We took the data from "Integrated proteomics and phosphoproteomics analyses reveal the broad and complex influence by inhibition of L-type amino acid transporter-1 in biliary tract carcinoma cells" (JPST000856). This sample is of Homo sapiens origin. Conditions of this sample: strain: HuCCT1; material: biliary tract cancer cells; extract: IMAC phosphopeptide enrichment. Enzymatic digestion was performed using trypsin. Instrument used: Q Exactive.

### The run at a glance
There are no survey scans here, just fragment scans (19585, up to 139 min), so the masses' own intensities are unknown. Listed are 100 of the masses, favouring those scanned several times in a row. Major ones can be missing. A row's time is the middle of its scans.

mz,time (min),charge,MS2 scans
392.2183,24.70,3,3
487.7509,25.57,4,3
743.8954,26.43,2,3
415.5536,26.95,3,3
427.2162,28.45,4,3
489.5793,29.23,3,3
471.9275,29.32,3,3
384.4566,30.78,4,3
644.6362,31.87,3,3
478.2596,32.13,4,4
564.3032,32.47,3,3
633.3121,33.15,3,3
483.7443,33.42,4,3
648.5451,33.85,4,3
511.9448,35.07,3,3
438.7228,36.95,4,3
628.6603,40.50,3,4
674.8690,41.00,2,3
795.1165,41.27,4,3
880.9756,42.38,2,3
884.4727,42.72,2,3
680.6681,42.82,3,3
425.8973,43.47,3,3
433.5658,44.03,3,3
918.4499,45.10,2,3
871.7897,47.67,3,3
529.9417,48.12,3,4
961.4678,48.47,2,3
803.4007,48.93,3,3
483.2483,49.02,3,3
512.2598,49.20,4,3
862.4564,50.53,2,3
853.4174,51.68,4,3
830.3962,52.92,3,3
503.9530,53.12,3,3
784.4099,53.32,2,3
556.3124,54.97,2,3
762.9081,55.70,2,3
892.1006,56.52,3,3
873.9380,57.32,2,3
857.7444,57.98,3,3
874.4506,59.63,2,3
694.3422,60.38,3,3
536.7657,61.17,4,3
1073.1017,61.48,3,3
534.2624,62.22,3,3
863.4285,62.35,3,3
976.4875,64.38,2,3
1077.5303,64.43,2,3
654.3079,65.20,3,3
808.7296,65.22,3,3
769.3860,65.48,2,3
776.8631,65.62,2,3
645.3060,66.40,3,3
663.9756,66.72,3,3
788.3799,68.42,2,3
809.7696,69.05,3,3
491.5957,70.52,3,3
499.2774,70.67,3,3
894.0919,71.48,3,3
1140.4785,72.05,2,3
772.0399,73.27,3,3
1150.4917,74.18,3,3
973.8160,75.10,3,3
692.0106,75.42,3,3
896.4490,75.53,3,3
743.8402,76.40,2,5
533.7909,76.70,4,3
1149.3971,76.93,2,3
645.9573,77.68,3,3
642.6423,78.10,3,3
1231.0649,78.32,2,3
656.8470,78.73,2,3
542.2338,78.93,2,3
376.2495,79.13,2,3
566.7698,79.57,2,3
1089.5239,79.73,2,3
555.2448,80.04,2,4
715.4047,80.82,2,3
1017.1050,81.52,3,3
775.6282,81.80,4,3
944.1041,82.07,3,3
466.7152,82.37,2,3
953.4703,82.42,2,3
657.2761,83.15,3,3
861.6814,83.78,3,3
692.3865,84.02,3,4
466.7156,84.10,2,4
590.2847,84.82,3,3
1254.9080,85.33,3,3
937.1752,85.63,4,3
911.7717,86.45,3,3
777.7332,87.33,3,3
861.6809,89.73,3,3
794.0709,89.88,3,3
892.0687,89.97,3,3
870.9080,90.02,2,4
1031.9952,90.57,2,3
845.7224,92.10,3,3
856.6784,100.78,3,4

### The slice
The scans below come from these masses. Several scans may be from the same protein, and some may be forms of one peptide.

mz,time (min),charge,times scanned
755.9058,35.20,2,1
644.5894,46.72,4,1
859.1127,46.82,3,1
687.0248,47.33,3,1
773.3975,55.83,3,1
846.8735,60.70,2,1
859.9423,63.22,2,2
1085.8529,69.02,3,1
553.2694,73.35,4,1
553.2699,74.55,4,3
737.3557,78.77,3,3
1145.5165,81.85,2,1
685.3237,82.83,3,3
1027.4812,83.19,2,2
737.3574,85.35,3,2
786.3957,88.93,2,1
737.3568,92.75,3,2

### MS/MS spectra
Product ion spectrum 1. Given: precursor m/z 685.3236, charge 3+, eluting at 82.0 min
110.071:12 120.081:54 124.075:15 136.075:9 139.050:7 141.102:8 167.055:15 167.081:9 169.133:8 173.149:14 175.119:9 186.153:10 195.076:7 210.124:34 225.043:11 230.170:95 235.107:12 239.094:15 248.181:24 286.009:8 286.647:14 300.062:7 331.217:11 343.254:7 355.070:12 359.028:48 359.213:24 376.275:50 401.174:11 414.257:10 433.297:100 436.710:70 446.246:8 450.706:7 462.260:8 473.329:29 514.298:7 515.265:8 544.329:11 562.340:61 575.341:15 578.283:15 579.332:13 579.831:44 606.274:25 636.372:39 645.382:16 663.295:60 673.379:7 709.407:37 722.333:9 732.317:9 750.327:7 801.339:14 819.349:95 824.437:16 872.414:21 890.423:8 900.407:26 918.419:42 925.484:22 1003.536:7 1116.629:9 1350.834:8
Call: (+229.16)-ESC(+57.02)GSS(+79.97)VLTDFEGK(+229.16)
Chance of being right: 95%
From: Zinc finger protein 185 (ZNF185, O15231)
Fragment annotation: imm F 120.08 | tag ion 230.17 | a1 331.22 | b1 359.21 | y1 376.28 | y2 433.30 | b2 446.25 | y3-H2O 544.33 | y3 562.34 | a3 578.28 | b3 606.27 | b4 663.30 | y4 709.41 | a5 722.33 | b5-H2O 732.32 | b5 750.33 | b6-H3PO4 819.35 | y5 824.44 | b7-H3PO4 918.42 | y6 925.48

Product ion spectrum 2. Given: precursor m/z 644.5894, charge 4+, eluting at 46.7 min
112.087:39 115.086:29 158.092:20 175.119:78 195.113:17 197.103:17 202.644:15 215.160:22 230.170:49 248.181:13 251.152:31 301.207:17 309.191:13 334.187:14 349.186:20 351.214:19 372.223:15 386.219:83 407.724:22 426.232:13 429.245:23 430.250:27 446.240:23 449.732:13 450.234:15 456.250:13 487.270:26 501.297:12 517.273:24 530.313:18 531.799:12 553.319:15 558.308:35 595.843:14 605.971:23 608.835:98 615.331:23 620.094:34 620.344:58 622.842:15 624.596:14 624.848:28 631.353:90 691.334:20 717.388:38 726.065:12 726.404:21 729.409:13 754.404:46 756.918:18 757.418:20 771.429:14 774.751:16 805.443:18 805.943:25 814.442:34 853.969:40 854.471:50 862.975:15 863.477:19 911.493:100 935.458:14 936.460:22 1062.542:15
Call: (+229.16)-AEGAGRPPPAT(+79.97)PPRPPPSTSAVR
Chance of being right: 99%
From: Protein FAM110A (FAM110A, Q9BQ89)
Fragment annotation: imm R-NH3 112.09 | y1-NH3 158.09 | y1 175.12 | internal PP 195.11 | tag ion 230.17 | b1 301.21 | internal RPP 351.21 | b6++ 386.22 | y8++ 407.72 | b7-NH3++ 426.23 | b2 430.25 | y9++ 456.25 | b3 487.27 | a4 530.31 | b9++ 531.80 | b4 558.31 | b11-H3PO4++ 608.84 | b5 615.33 | parent-H3PO4++++ 620.09 | parent-H3PO4++++ 13C 620.34 | y12-NH3++ 622.84 | y12++ 631.35 | y7 717.39 | b6-NH3 754.40 | y15-H3PO4++ 756.92 | y15-H3PO4++ 13C 757.42 | b6 771.43 | y16-H3PO4++ 805.44 | y16-H3PO4++ 13C 805.94 | y8 814.44 | y17-H3PO4++ 853.97 | y17-H3PO4++ 13C 854.47 | y9 911.49

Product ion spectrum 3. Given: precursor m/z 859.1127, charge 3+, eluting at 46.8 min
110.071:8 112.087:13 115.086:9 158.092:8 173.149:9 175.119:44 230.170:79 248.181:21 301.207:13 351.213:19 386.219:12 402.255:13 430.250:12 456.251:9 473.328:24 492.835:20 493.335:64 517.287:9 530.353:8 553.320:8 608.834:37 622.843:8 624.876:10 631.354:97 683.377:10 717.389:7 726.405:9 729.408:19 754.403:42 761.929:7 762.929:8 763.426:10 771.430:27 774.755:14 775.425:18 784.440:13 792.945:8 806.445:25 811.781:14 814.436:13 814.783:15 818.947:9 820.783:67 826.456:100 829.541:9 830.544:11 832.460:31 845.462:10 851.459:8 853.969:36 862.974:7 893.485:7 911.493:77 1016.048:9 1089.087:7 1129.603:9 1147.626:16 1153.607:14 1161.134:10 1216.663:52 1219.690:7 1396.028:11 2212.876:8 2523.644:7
The same neutral mass as scan 2, at another charge and at about the same time. Recurring here: scan 2's b6, b6++, y1, y7, y8, y9, y9++ and y12++.
Call: (+229.16)-AEGAGRPPPAT(+79.97)PPRPPPSTSAVR
Chance of being right: 90%
From: Protein FAM110A (FAM110A, Q9BQ89)
Fragment annotation: imm R-NH3 112.09 | y1-NH3 158.09 | y1 175.12 | tag ion 230.17 | b1 301.21 | internal RPP 351.21 | b6++ 386.22 | a2 402.26 | b2 430.25 | y9++ 456.25 | b11-H3PO4++ 608.83 | y12-NH3++ 622.84 | y12++ 631.35 | y7 717.39 | b6-NH3 754.40 | b6 771.43 | y8 814.44 | parent-H3PO4+++ 826.46 | b15-H3PO4++ 832.46 | b7-NH3 851.46 | y17-H3PO4++ 853.97 | y9-H2O 893.49 | y9 911.49 | y22-H3PO4++ 1089.09 | y11-NH3 1147.63 | b11-H3PO4 1216.66

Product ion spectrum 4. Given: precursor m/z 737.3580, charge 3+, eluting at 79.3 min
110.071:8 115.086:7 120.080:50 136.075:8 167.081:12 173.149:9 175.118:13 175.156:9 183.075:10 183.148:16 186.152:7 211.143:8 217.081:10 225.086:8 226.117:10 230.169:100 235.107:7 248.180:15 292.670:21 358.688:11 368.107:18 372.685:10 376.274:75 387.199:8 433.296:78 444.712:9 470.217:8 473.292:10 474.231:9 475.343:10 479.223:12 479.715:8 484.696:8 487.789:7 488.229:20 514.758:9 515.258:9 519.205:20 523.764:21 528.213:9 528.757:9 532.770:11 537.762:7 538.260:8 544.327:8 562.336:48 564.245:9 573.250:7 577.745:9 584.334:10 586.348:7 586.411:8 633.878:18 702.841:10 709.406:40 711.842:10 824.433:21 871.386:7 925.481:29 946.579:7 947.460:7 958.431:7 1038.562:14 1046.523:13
Relative to scan 1, this peptide measures about 156.10 Da heavier. Shared peaks include scan 1's y1, y2, y3, y4, y5 and y6.
Call: (+229.16)-RES(+79.97)C(+57.02)GSSVLTDFEGK(+229.16)
Chance of being right: 98%
From: Zinc finger protein 185 (ZNF185, O15231)
Fragment annotation: imm F 120.08 | internal TD 217.08 | tag ion 230.17 | b3-H3PO4++ 292.67 | b4-H3PO4++ 372.69 | y1 376.27 | y2 433.30 | b6-H3PO4++ 444.71 | b6-H2O++ 484.70 | b7-H3PO4++ 488.23 | b7-H2O++ 528.21 | b8-H3PO4++ 537.76 | b8-H3PO4++ 13C 538.26 | y3-H2O 544.33 | y3 562.34 | b8-H2O++ 577.75 | b3-H3PO4 584.33 | y4 709.41 | y5 824.43 | y6 925.48 | y7 1038.56

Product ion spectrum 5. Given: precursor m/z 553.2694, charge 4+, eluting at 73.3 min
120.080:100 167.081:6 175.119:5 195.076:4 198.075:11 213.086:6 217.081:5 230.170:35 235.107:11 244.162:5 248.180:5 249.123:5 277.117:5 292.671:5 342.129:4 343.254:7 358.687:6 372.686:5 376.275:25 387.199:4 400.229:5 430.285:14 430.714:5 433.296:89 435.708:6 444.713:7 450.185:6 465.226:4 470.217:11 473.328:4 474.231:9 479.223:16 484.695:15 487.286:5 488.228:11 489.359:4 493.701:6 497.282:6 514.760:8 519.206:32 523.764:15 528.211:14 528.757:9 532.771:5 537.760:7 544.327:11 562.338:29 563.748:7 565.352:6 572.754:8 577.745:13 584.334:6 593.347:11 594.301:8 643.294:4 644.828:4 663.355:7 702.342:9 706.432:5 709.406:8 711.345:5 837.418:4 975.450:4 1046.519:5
The same neutral mass as scan 4, in a different charge state, but 6 min earlier. The peaks in common include scan 4's y1, y2, y3 and y4.
Call: (+229.16)-RES(+79.97)C(+57.02)GSSVLTDFEGK(+229.16)
Chance of being right: 99%
From: Zinc finger protein 185 (ZNF185, O15231)
Fragment annotation: imm F 120.08 | internal TD 217.08 | tag ion 230.17 | internal FE-CO 249.12 | internal FE 277.12 | b3-H3PO4++ 292.67 | b4-H3PO4++ 372.69 | y1 376.28 | y2 433.30 | b6-H3PO4++ 444.71 | b5++ 450.19 | b6-H2O++ 484.70 | b7-H3PO4++ 488.23 | b6++ 493.70 | b7-H2O++ 528.21 | b8-H3PO4++ 537.76 | y3-H2O 544.33 | y3 562.34 | b8-H2O++ 577.75 | b3-H3PO4 584.33 | b9-H3PO4++ 594.30 | b9++ 643.29 | b10-H3PO4++ 644.83 | b11-H3PO4++ 702.34 | y4 709.41 | b7-H3PO4 975.45

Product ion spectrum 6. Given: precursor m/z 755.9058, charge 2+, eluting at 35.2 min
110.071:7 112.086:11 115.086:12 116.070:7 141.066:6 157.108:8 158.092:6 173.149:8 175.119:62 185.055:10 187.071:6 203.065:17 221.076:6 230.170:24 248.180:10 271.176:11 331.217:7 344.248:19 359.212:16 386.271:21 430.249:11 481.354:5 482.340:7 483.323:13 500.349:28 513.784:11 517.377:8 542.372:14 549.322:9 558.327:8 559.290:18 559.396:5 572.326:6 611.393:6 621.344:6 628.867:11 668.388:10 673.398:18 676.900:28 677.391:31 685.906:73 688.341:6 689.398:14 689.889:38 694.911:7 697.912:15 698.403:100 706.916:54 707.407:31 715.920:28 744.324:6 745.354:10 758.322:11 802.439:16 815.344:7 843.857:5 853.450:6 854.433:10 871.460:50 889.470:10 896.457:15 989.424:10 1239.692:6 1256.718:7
Call: (+229.16)-RRS(+79.97)EAASGVLR
Chance of being right: 99%
From: Zinc finger protein 185 (ZNF185, O15231)
Fragment annotation: imm R-NH3 112.09 | y1-H2O 157.11 | y1-NH3 158.09 | y1 175.12 | tag ion 230.17 | y2-NH3 271.18 | b1 386.27 | b8-H3PO4++ 513.78 | b2 542.37 | b3-H3PO4 611.39 | y7 673.40 | parent-H3PO4++ 706.92 | y8 802.44 | y9-H3PO4 871.46

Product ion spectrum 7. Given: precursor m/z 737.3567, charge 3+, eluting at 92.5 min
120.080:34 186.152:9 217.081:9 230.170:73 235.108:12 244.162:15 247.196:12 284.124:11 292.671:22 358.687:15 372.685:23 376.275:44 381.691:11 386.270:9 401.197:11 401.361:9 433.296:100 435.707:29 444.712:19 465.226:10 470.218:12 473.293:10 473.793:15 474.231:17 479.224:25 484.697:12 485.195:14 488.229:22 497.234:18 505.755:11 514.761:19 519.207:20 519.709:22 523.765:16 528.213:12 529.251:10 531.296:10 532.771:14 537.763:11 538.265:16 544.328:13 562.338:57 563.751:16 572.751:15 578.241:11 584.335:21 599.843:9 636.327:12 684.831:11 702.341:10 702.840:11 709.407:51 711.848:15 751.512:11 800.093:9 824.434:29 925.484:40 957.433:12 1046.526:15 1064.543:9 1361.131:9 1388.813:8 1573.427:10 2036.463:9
The same neutral mass as scan 5, at another charge, but 19 min later. The peaks in common include scan 5's y1, y2, y3 and y4.
Call: (+229.16)-RES(+79.97)C(+57.02)GSSVLTDFEGK(+229.16)
Chance of being right: 98%
From: Zinc finger protein 185 (ZNF185, O15231)
Fragment annotation: imm F 120.08 | internal TD 217.08 | tag ion 230.17 | b3-H3PO4++ 292.67 | b4-H3PO4++ 372.69 | y1 376.28 | b1 386.27 | b5-H3PO4++ 401.20 | y2 433.30 | b6-H3PO4++ 444.71 | b6-H2O++ 484.70 | b6-H2O++ 13C 485.20 | b7-H3PO4++ 488.23 | b7-H2O++ 528.21 | b8-H3PO4++ 537.76 | y3-H2O 544.33 | y3 562.34 | b8-NH3++ 578.24 | b3-H3PO4 584.34 | b11-H3PO4++ 702.34 | b11-H3PO4++ 13C 702.84 | y4 709.41 | y5 824.43 | y6 925.48

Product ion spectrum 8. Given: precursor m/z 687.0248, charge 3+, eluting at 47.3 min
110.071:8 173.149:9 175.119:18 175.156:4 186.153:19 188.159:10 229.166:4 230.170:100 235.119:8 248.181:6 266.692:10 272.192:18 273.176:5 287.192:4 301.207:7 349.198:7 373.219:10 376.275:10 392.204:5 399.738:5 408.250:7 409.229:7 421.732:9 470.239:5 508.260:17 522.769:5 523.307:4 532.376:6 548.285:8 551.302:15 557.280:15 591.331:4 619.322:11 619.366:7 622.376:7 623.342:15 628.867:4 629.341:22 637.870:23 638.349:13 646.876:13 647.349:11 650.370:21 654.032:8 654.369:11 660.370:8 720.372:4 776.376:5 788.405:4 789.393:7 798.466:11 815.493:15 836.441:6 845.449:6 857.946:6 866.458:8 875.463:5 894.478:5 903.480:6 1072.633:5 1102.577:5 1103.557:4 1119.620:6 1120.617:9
Call: (+229.16)-GSSSATS(+79.97)VSAVPADRK(+229.16) via the M+1 peak
Chance of being right: 75%
Lower-ranked matches: (+229.16)-GSSSAT(+79.97)SVSAVPADRK(+229.16) via the M+1 peak (confidence 10%); (+229.16)-GSSSATSVS(+79.97)AVPADRK(+229.16) via the M+1 peak (confidence 10%)
Localization is not certain.
From: Zinc finger protein 185 (ZNF185, O15231)
Fragment annotation (best match): tag ion 230.17 | y2++ 266.69 | b1 287.19 | y1 376.28 | y5-NH3++ 399.74 | y5++ 408.25 | y2 532.38 | b4 548.29 | a5 591.33 | b5 619.32 | parent-H3PO4+++ 654.03 | parent-H3PO4+++ 13C 654.37 | b6 720.37 | b7-H3PO4 789.39 | y5-NH3 798.47 | y5 815.49 | y8 1072.63

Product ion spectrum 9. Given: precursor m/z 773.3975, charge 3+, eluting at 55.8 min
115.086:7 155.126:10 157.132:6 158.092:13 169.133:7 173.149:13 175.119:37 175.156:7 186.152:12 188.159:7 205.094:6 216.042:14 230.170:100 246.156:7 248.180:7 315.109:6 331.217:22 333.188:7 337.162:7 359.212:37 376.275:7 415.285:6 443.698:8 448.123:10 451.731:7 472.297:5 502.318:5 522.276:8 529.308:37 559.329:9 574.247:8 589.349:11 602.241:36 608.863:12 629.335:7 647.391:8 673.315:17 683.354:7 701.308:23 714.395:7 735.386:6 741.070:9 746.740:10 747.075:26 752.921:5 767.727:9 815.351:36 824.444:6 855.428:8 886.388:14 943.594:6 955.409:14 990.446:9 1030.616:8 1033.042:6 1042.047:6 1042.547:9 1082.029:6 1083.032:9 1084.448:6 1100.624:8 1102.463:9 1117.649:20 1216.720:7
Call: (+229.16)-EY(+79.97)VNASEVSSGK(+229.16)PVSAR
Chance of being right: 99%
From: Zinc finger protein 185 (ZNF185, O15231)
Fragment annotation: y1-NH3 158.09 | y1 175.12 | imm Y(ph) 216.04 | tag ion 230.17 | y2 246.16 | a1 331.22 | y3 333.19 | b1 359.21 | internal GK(+229.16) 415.29 | y7++ 472.30 | internal SGK(+229.16) 502.32 | y5 529.31 | y9++ 559.33 | a2 574.25 | internal SSGK(+229.16) 589.35 | b2 602.24 | y10++ 608.86 | a3 673.32 | b3 701.31 | parent-NH3+++ 767.73 | b4 815.35 | b5 886.39 | y7 943.59 | b6-H2O 955.41 | y8 1030.62 | b7-H2O 1084.45 | y9-NH3 1100.62 | b7 1102.46 | y9 1117.65 | y10 1216.72

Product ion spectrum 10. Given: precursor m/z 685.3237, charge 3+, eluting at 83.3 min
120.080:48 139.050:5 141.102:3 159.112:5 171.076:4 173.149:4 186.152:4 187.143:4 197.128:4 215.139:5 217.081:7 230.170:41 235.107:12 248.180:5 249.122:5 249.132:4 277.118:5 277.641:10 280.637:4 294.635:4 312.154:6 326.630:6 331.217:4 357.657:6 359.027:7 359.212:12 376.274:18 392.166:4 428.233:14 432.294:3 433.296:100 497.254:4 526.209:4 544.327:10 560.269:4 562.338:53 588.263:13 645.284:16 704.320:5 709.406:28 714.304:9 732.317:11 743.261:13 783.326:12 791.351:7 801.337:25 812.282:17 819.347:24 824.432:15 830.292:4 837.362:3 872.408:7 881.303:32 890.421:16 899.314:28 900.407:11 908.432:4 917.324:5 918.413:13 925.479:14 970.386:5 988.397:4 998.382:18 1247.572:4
The same precursor as scan 1. A modification may sit on another residue here, which would move the fragments between the two sites. Recurring here: scan 1's b1, y1, y2, y3, y4, y5 and y6.
Call: (+229.16)-ES(+79.97)C(+57.02)GSSVLTDFEGK(+229.16)
Chance of being right: 99%
From: Zinc finger protein 185 (ZNF185, O15231)
Fragment annotation: imm F 120.08 | internal LT-CO 187.14 | internal LT-H2O 197.13 | internal LT 215.14 | internal TD 217.08 | tag ion 230.17 | internal FE-CO 249.12 | internal FE 277.12 | a1 331.22 | b1 359.21 | y1 376.27 | b2-H3PO4 428.23 | y2 433.30 | b2 526.21 | y3-H2O 544.33 | y3 562.34 | b3-H3PO4 588.26 | b4-H3PO4 645.28 | y4 709.41 | b5-H3PO4 732.32 | b4 743.26 | b5-H2O 812.28 | b6-H3PO4 819.35 | y5 824.43 | b5 830.29 | b6-H2O 899.31 | b6 917.32 | b7-H3PO4 918.41 | y6 925.48 | b7-H2O 998.38 | b10-H3PO4 1247.57

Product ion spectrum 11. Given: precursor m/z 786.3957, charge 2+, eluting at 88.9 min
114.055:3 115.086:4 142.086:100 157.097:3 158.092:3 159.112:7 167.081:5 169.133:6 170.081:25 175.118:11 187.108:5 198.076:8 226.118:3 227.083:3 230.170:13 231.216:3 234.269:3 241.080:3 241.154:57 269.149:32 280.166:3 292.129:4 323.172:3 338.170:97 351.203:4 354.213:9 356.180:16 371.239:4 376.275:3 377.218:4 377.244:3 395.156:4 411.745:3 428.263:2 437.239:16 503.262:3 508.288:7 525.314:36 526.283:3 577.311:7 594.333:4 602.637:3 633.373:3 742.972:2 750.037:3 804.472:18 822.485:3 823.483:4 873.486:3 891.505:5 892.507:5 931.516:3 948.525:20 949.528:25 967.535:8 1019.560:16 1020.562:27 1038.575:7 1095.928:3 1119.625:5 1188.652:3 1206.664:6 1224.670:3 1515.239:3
Call: unassigned

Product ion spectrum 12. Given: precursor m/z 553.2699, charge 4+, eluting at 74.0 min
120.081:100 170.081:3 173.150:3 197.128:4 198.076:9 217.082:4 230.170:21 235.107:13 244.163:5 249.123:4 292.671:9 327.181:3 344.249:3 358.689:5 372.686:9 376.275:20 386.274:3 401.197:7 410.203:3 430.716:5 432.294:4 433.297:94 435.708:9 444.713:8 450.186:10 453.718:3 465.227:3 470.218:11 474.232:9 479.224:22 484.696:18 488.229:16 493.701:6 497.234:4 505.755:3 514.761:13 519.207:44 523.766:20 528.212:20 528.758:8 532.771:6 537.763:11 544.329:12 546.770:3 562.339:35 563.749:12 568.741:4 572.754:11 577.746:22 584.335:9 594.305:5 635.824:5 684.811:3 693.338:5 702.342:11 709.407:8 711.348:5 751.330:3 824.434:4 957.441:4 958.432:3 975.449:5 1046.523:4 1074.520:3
The same neutral mass as scan 4, in a different charge state, but 5 min earlier. Shared peaks include that scan's y1, y2, y3, y4 and y5.
Call: (+229.16)-RES(+79.97)C(+57.02)GSSVLTDFEGK(+229.16)
Chance of being right: 99%
From: Zinc finger protein 185 (ZNF185, O15231)
Fragment annotation: imm F 120.08 | internal TD 217.08 | tag ion 230.17 | b3-H3PO4++ 292.67 | b4-H3PO4++ 372.69 | y1 376.28 | b1 386.27 | b5-H3PO4++ 401.20 | y2 433.30 | b6-H3PO4++ 444.71 | b5++ 450.19 | b6-H2O++ 484.70 | b7-H3PO4++ 488.23 | b6++ 493.70 | b7-H2O++ 528.21 | b8-H3PO4++ 537.76 | y3-H2O 544.33 | y3 562.34 | b8-H2O++ 577.75 | b3-H3PO4 584.34 | b9-H3PO4++ 594.31 | b10-H2O++ 684.81 | b11-H3PO4++ 702.34 | y4 709.41 | b11++ 751.33 | y5 824.43 | b7-H3PO4 975.45 | b8-H3PO4 1074.52

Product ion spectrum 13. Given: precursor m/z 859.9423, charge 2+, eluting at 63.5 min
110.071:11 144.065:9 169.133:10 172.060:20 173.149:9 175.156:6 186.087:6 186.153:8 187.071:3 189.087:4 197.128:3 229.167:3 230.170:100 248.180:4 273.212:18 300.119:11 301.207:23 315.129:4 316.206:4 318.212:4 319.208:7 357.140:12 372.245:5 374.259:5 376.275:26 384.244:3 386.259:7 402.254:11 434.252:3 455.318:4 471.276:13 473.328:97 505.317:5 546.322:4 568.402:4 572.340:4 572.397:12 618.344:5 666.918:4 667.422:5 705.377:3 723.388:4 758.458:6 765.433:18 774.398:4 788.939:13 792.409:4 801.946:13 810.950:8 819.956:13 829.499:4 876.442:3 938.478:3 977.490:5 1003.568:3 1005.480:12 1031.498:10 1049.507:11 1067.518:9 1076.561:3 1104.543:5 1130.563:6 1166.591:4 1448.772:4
Call: (+229.16)-ATS(+79.97)FSSAGEVPK(+229.16)
Chance of being right: 70%
Lower-ranked matches: (+229.16)-ATSFSS(+79.97)AGEVPK(+229.16) (confidence 25%)
Localization is not certain.
From: Zinc finger protein 185 (ZNF185, O15231)
Fragment annotation (best match): tag ion 230.17 | a1 273.21 | b1 301.21 | a2 374.26 | y1 376.28 | b2-H2O 384.24 | b2 402.25 | y2-H2O 455.32 | b3-H3PO4 471.28 | y2 473.33 | y3 572.40 | b4-H3PO4 618.34 | b5-H3PO4 705.38 | y5 758.46 | b6-H3PO4 792.41 | parent-H3PO4++ 810.95 | y6 829.50 | y8 1003.57 | b9-H3PO4 1049.51

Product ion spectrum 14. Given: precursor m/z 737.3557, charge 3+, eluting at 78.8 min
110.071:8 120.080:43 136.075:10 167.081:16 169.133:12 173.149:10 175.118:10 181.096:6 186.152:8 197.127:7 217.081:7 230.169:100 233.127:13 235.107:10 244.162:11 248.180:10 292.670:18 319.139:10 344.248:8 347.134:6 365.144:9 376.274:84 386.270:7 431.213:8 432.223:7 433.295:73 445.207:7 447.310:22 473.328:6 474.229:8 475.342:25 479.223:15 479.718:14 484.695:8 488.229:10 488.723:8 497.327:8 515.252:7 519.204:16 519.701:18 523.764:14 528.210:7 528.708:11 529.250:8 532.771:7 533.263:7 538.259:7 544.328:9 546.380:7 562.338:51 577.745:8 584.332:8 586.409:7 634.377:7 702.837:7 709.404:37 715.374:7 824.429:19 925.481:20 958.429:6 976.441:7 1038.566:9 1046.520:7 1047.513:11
Same precursor as scan 7, but 14 min earlier. Recurring here: scan 7's b1, y1, y2, y3, y4, y5 and y6.
Call: (+229.16)-RES(+79.97)C(+57.02)GSSVLTDFEGK(+229.16)
Chance of being right: 85%
Lower-ranked matches: (+229.16)-RESC(+57.02)GSS(+79.97)VLTDFEGK(+229.16) (confidence 5%); (+229.16)-RESC(+57.02)GS(+79.97)SVLTDFEGK(+229.16) (confidence 5%)
Localization is not certain.
From: Zinc finger protein 185 (ZNF185, O15231)
Fragment annotation (best match): imm F 120.08 | internal TD 217.08 | tag ion 230.17 | b3-H3PO4++ 292.67 | y1 376.27 | b1 386.27 | y2 433.30 | b6-H2O++ 484.70 | b7-H3PO4++ 488.23 | b7-H2O++ 528.21 | b7-NH3++ 528.71 | y3-H2O 544.33 | y3 562.34 | b8-H2O++ 577.75 | b3-H3PO4 584.33 | y4 709.40 | y5 824.43 | y6 925.48 | y7 1038.57

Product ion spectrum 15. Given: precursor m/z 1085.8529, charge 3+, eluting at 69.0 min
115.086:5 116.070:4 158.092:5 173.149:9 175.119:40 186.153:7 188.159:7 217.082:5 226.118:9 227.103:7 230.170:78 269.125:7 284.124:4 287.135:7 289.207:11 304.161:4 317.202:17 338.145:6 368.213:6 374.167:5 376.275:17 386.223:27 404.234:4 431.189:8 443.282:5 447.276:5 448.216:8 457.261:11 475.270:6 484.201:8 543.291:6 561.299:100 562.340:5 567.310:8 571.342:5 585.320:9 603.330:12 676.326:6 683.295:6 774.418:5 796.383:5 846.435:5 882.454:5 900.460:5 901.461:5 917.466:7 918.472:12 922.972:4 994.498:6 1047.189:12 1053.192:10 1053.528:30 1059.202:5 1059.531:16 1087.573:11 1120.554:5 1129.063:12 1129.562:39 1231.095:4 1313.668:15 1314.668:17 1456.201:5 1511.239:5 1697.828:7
Call: (+229.16)-SS(+79.97)AQLSDGNVGSGATGSRPEGLAAVDIGSER via the M+1 peak
Chance of being right: 75%
Lower-ranked matches: (+229.16)-SSAQLS(+79.97)DGNVGSGATGSRPEGLAAVDIGSER via the M+1 peak (confidence 10%); none of these (confidence 15%)
Localization is not certain.
From: Zinc finger protein 185 (ZNF185, O15231)
Fragment annotation (best match): y1-NH3 158.09 | y1 175.12 | internal SE 217.08 | internal PE 227.10 | tag ion 230.17 | internal PEG 284.12 | y2-NH3 287.14 | a1 289.21 | y2 304.16 | b1 317.20 | y3-NH3 374.17 | b2-H3PO4 386.22 | y4-NH3 431.19 | y4 448.22 | b3-H3PO4 457.26 | b2 484.20 | y5-H2O 543.29 | y5 561.30 | b4-H3PO4 585.32 | y6 676.33 | b4 683.30 | b5 796.38 | y8 846.44 | b7-H3PO4 900.46 | b7-H3PO4 13C 901.46 | y9 917.47 | y9 13C 918.47 | y11 1087.57 | b22-H3PO4++ 1120.55 | y24++ 1129.06 | y24++ 13C 1129.56 | y13 1313.67 | y13 13C 1314.67

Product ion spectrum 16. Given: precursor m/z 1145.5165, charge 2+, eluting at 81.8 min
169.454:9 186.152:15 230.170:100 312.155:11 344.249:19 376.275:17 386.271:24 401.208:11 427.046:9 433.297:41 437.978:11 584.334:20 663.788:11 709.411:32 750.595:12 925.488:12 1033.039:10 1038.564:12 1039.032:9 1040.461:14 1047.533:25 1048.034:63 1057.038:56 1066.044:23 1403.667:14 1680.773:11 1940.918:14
Call: (+229.16)-RES(+79.97)C(+57.02)GS(+79.97)SVLTDFEGK(+229.16)
Chance of being right: 45%
Lower-ranked matches: (+229.16)-RES(+79.97)C(+57.02)GSS(+79.97)VLTDFEGK(+229.16) (confidence 40%); (+229.16)-RESC(+57.02)GS(+79.97)S(+79.97)VLTDFEGK(+229.16) (confidence 15%)
Localization is not certain.
From: Zinc finger protein 185 (ZNF185, O15231)
Fragment annotation (best match): tag ion 230.17 | y1 376.28 | b1 386.27 | y2 433.30 | b3-H3PO4 584.33 | y4 709.41 | y6 925.49 | y7 1038.56

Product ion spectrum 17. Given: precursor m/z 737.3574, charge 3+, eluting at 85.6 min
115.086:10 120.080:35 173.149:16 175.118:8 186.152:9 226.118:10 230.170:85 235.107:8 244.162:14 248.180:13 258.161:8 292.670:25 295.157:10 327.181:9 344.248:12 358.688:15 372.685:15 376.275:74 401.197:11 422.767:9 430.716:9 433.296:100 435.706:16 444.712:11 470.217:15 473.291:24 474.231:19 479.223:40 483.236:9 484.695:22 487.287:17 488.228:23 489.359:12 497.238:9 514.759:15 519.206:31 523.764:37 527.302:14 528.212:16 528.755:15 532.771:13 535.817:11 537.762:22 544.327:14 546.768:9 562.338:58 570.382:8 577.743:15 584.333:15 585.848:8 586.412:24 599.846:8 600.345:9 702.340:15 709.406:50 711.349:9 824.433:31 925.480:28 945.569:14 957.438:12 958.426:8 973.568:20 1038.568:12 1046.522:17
Same neutral mass as scan 12, in a different charge state, but 12 min later. Recurring here: scan 12's y1, y2, y3, y4 and y5.
Call: (+229.16)-RES(+79.97)C(+57.02)GSSVLTDFEGK(+229.16)
Chance of being right: 99%
From: Zinc finger protein 185 (ZNF185, O15231)
Fragment annotation: imm F 120.08 | tag ion 230.17 | b2++ 258.16 | b3-H3PO4++ 292.67 | b4-H3PO4++ 372.69 | y1 376.28 | b5-H3PO4++ 401.20 | y2 433.30 | b6-H3PO4++ 444.71 | b6-H2O++ 484.70 | b7-H3PO4++ 488.23 | b7-H2O++ 528.21 | b8-H3PO4++ 537.76 | y3-H2O 544.33 | y3 562.34 | b8-H2O++ 577.74 | b3-H3PO4 584.33 | b11-H3PO4++ 702.34 | y4 709.41 | y5 824.43 | y6 925.48 | y7 1038.57

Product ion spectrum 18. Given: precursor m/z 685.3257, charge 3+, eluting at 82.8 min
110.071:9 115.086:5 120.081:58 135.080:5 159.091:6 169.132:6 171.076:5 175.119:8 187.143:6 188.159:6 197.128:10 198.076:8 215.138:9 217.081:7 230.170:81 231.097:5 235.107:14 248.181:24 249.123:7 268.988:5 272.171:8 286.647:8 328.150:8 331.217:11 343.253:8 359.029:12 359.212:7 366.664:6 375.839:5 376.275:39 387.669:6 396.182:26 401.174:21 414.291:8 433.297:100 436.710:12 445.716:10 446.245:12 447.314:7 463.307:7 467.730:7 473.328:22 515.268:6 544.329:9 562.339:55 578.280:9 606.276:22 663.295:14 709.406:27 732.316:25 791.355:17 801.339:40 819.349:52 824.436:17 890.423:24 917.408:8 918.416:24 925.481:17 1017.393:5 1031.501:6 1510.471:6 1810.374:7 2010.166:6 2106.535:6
The same precursor as scan 10. A modification may sit on another residue here, which would move the fragments between the two sites. Shared peaks include scan 10's b1, y1, y2, y3, y4, y5 and y6.
Call: (+229.16)-ESC(+57.02)GS(+79.97)SVLTDFEGK(+229.16)
Chance of being right: 80%
Lower-ranked matches: (+229.16)-ESC(+57.02)GSS(+79.97)VLTDFEGK(+229.16) (confidence 15%)
Localization is not certain.
From: Zinc finger protein 185 (ZNF185, O15231)
Fragment annotation (best match): imm F 120.08 | internal LT-CO 187.14 | internal LT-H2O 197.13 | internal LT 215.14 | internal TD 217.08 | tag ion 230.17 | a1 331.22 | b1 359.21 | y1 376.28 | y2 433.30 | b2 446.25 | y3-H2O 544.33 | y3 562.34 | a3 578.28 | b3 606.28 | b4 663.30 | y4 709.41 | b5-H3PO4 732.32 | b6-H3PO4 819.35 | y5 824.44 | b7-H3PO4 918.42 | y6 925.48 | b8-H3PO4 1031.50

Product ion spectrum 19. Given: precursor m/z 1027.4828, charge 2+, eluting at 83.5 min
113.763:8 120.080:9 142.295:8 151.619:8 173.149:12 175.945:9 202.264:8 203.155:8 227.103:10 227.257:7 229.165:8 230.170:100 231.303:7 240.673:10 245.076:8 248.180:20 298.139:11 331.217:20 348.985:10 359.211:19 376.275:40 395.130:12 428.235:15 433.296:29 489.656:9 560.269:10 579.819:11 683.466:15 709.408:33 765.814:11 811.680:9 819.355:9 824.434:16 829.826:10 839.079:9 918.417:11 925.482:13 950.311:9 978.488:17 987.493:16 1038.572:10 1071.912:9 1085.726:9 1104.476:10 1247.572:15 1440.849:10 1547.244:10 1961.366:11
The same neutral mass as scan 10, in a different charge state and at about the same time. The peaks in common include scan 10's b1, y1, y2, y4, y5 and y6.
Call: (+229.16)-ES(+79.97)C(+57.02)GSSVLTDFEGK(+229.16)
Chance of being right: 65%
Lower-ranked matches: (+229.16)-ESC(+57.02)GS(+79.97)SVLTDFEGK(+229.16) (confidence 20%); (+229.16)-ESC(+57.02)GSS(+79.97)VLTDFEGK(+229.16) (confidence 10%)
Localization is not certain.
From: Zinc finger protein 185 (ZNF185, O15231)
Fragment annotation (best match): imm F 120.08 | tag ion 230.17 | a1 331.22 | b1 359.21 | y1 376.28 | b2-H3PO4 428.24 | y2 433.30 | y4 709.41 | b6-H3PO4 819.36 | y5 824.43 | b7-H3PO4 918.42 | y6 925.48 | parent-H3PO4++ 978.49 | y7 1038.57 | b10-H3PO4 1247.57

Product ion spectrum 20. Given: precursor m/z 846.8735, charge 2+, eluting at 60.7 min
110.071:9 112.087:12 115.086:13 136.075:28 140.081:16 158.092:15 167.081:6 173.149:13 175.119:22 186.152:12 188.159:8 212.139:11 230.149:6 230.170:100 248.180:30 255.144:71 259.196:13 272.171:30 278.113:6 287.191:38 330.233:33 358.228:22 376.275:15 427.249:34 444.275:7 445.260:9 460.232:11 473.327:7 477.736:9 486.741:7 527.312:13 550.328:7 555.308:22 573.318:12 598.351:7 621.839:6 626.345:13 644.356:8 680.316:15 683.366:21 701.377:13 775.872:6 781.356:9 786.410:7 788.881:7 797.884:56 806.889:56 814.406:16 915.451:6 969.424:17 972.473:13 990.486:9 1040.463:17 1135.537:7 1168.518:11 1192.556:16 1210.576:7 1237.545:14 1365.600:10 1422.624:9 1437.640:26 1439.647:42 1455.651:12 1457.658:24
Call: (+229.16)-GAS(+79.97)QAGMTGYGMPR
Chance of being right: 99%
From: Transgelin-2 (TAGLN2, P37802) (or a close relative)
Fragment annotation: imm R-NH3 112.09 | imm Y 136.08 | y1-NH3 158.09 | y1 175.12 | tag ion 230.17 | y2-NH3 255.14 | a1 259.20 | y2 272.17 | internal GYG 278.11 | b1 287.19 | a2 330.23 | b2 358.23 | b3-H3PO4 427.25 | y4 460.23 | b4-H3PO4 555.31 | b5-H3PO4 626.35 | y6 680.32 | b6-H3PO4 683.37 | parent-H3PO4++ 797.88 | b7-H3PO4 814.41 | b8-H3PO4 915.45 | y9 969.42 | b9-H3PO4 972.47 | y10 1040.46 | b10-H3PO4 1135.54 | y11 1168.52 | b11-H3PO4 1192.56 | y12-H3PO4 1237.55

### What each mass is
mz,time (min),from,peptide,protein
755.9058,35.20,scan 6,(+229.16)-RRS(+79.97)EAASGVLR,ZNF185
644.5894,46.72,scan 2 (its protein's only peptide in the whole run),(+229.16)-AEGAGRPPPAT(+79.97)PPRPPPSTSAVR,FAM110A (rests on one peptide)
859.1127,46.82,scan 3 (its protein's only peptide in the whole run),(+229.16)-AEGAGRPPPAT(+79.97)PPRPPPSTSAVR,FAM110A (rests on one peptide)
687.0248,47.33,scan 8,(+229.16)-GSSSATS(+79.97)VSAVPADRK(+229.16) via the M+1 peak (site uncertain),ZNF185
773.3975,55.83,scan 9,(+229.16)-EY(+79.97)VNASEVSSGK(+229.16)PVSAR,ZNF185
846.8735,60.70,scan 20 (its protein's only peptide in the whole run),(+229.16)-GAS(+79.97)QAGMTGYGMPR,TAGLN2 (or a close relative) (rests on one peptide)
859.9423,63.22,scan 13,(+229.16)-ATS(+79.97)FSSAGEVPK(+229.16) (site uncertain),ZNF185
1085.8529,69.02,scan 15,(+229.16)-SS(+79.97)AQLSDGNVGSGATGSRPEGLAAVDIGSER via the M+1 peak (site uncertain),ZNF185
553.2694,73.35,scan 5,(+229.16)-RES(+79.97)C(+57.02)GSSVLTDFEGK(+229.16),ZNF185
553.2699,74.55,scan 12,(+229.16)-RES(+79.97)C(+57.02)GSSVLTDFEGK(+229.16),ZNF185
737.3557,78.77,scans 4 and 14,(+229.16)-RES(+79.97)C(+57.02)GSSVLTDFEGK(+229.16),ZNF185
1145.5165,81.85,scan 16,(+229.16)-RES(+79.97)C(+57.02)GS(+79.97)SVLTDFEGK(+229.16) (site uncertain),ZNF185
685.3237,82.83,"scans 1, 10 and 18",(+229.16)-ES(+79.97)C(+57.02)GSSVLTDFEGK(+229.16),ZNF185
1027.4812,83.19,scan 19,(+229.16)-ES(+79.97)C(+57.02)GSSVLTDFEGK(+229.16) (site uncertain),ZNF185
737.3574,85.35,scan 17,(+229.16)-RES(+79.97)C(+57.02)GSSVLTDFEGK(+229.16),ZNF185
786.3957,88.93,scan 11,no label,-
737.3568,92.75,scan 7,(+229.16)-RES(+79.97)C(+57.02)GSSVLTDFEGK(+229.16),ZNF185

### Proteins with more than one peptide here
- Scans 1, 4, 5, 6, 7, 8, 9, 10, 12, 13, 14, 15, 16, 17, 18 and 19: 7 peptides of Zinc finger protein 185 (ZNF185, O15231). These scans cover residues 62-73, 176-186, 341-387, 463-477 and 580-596 of its 689 residues.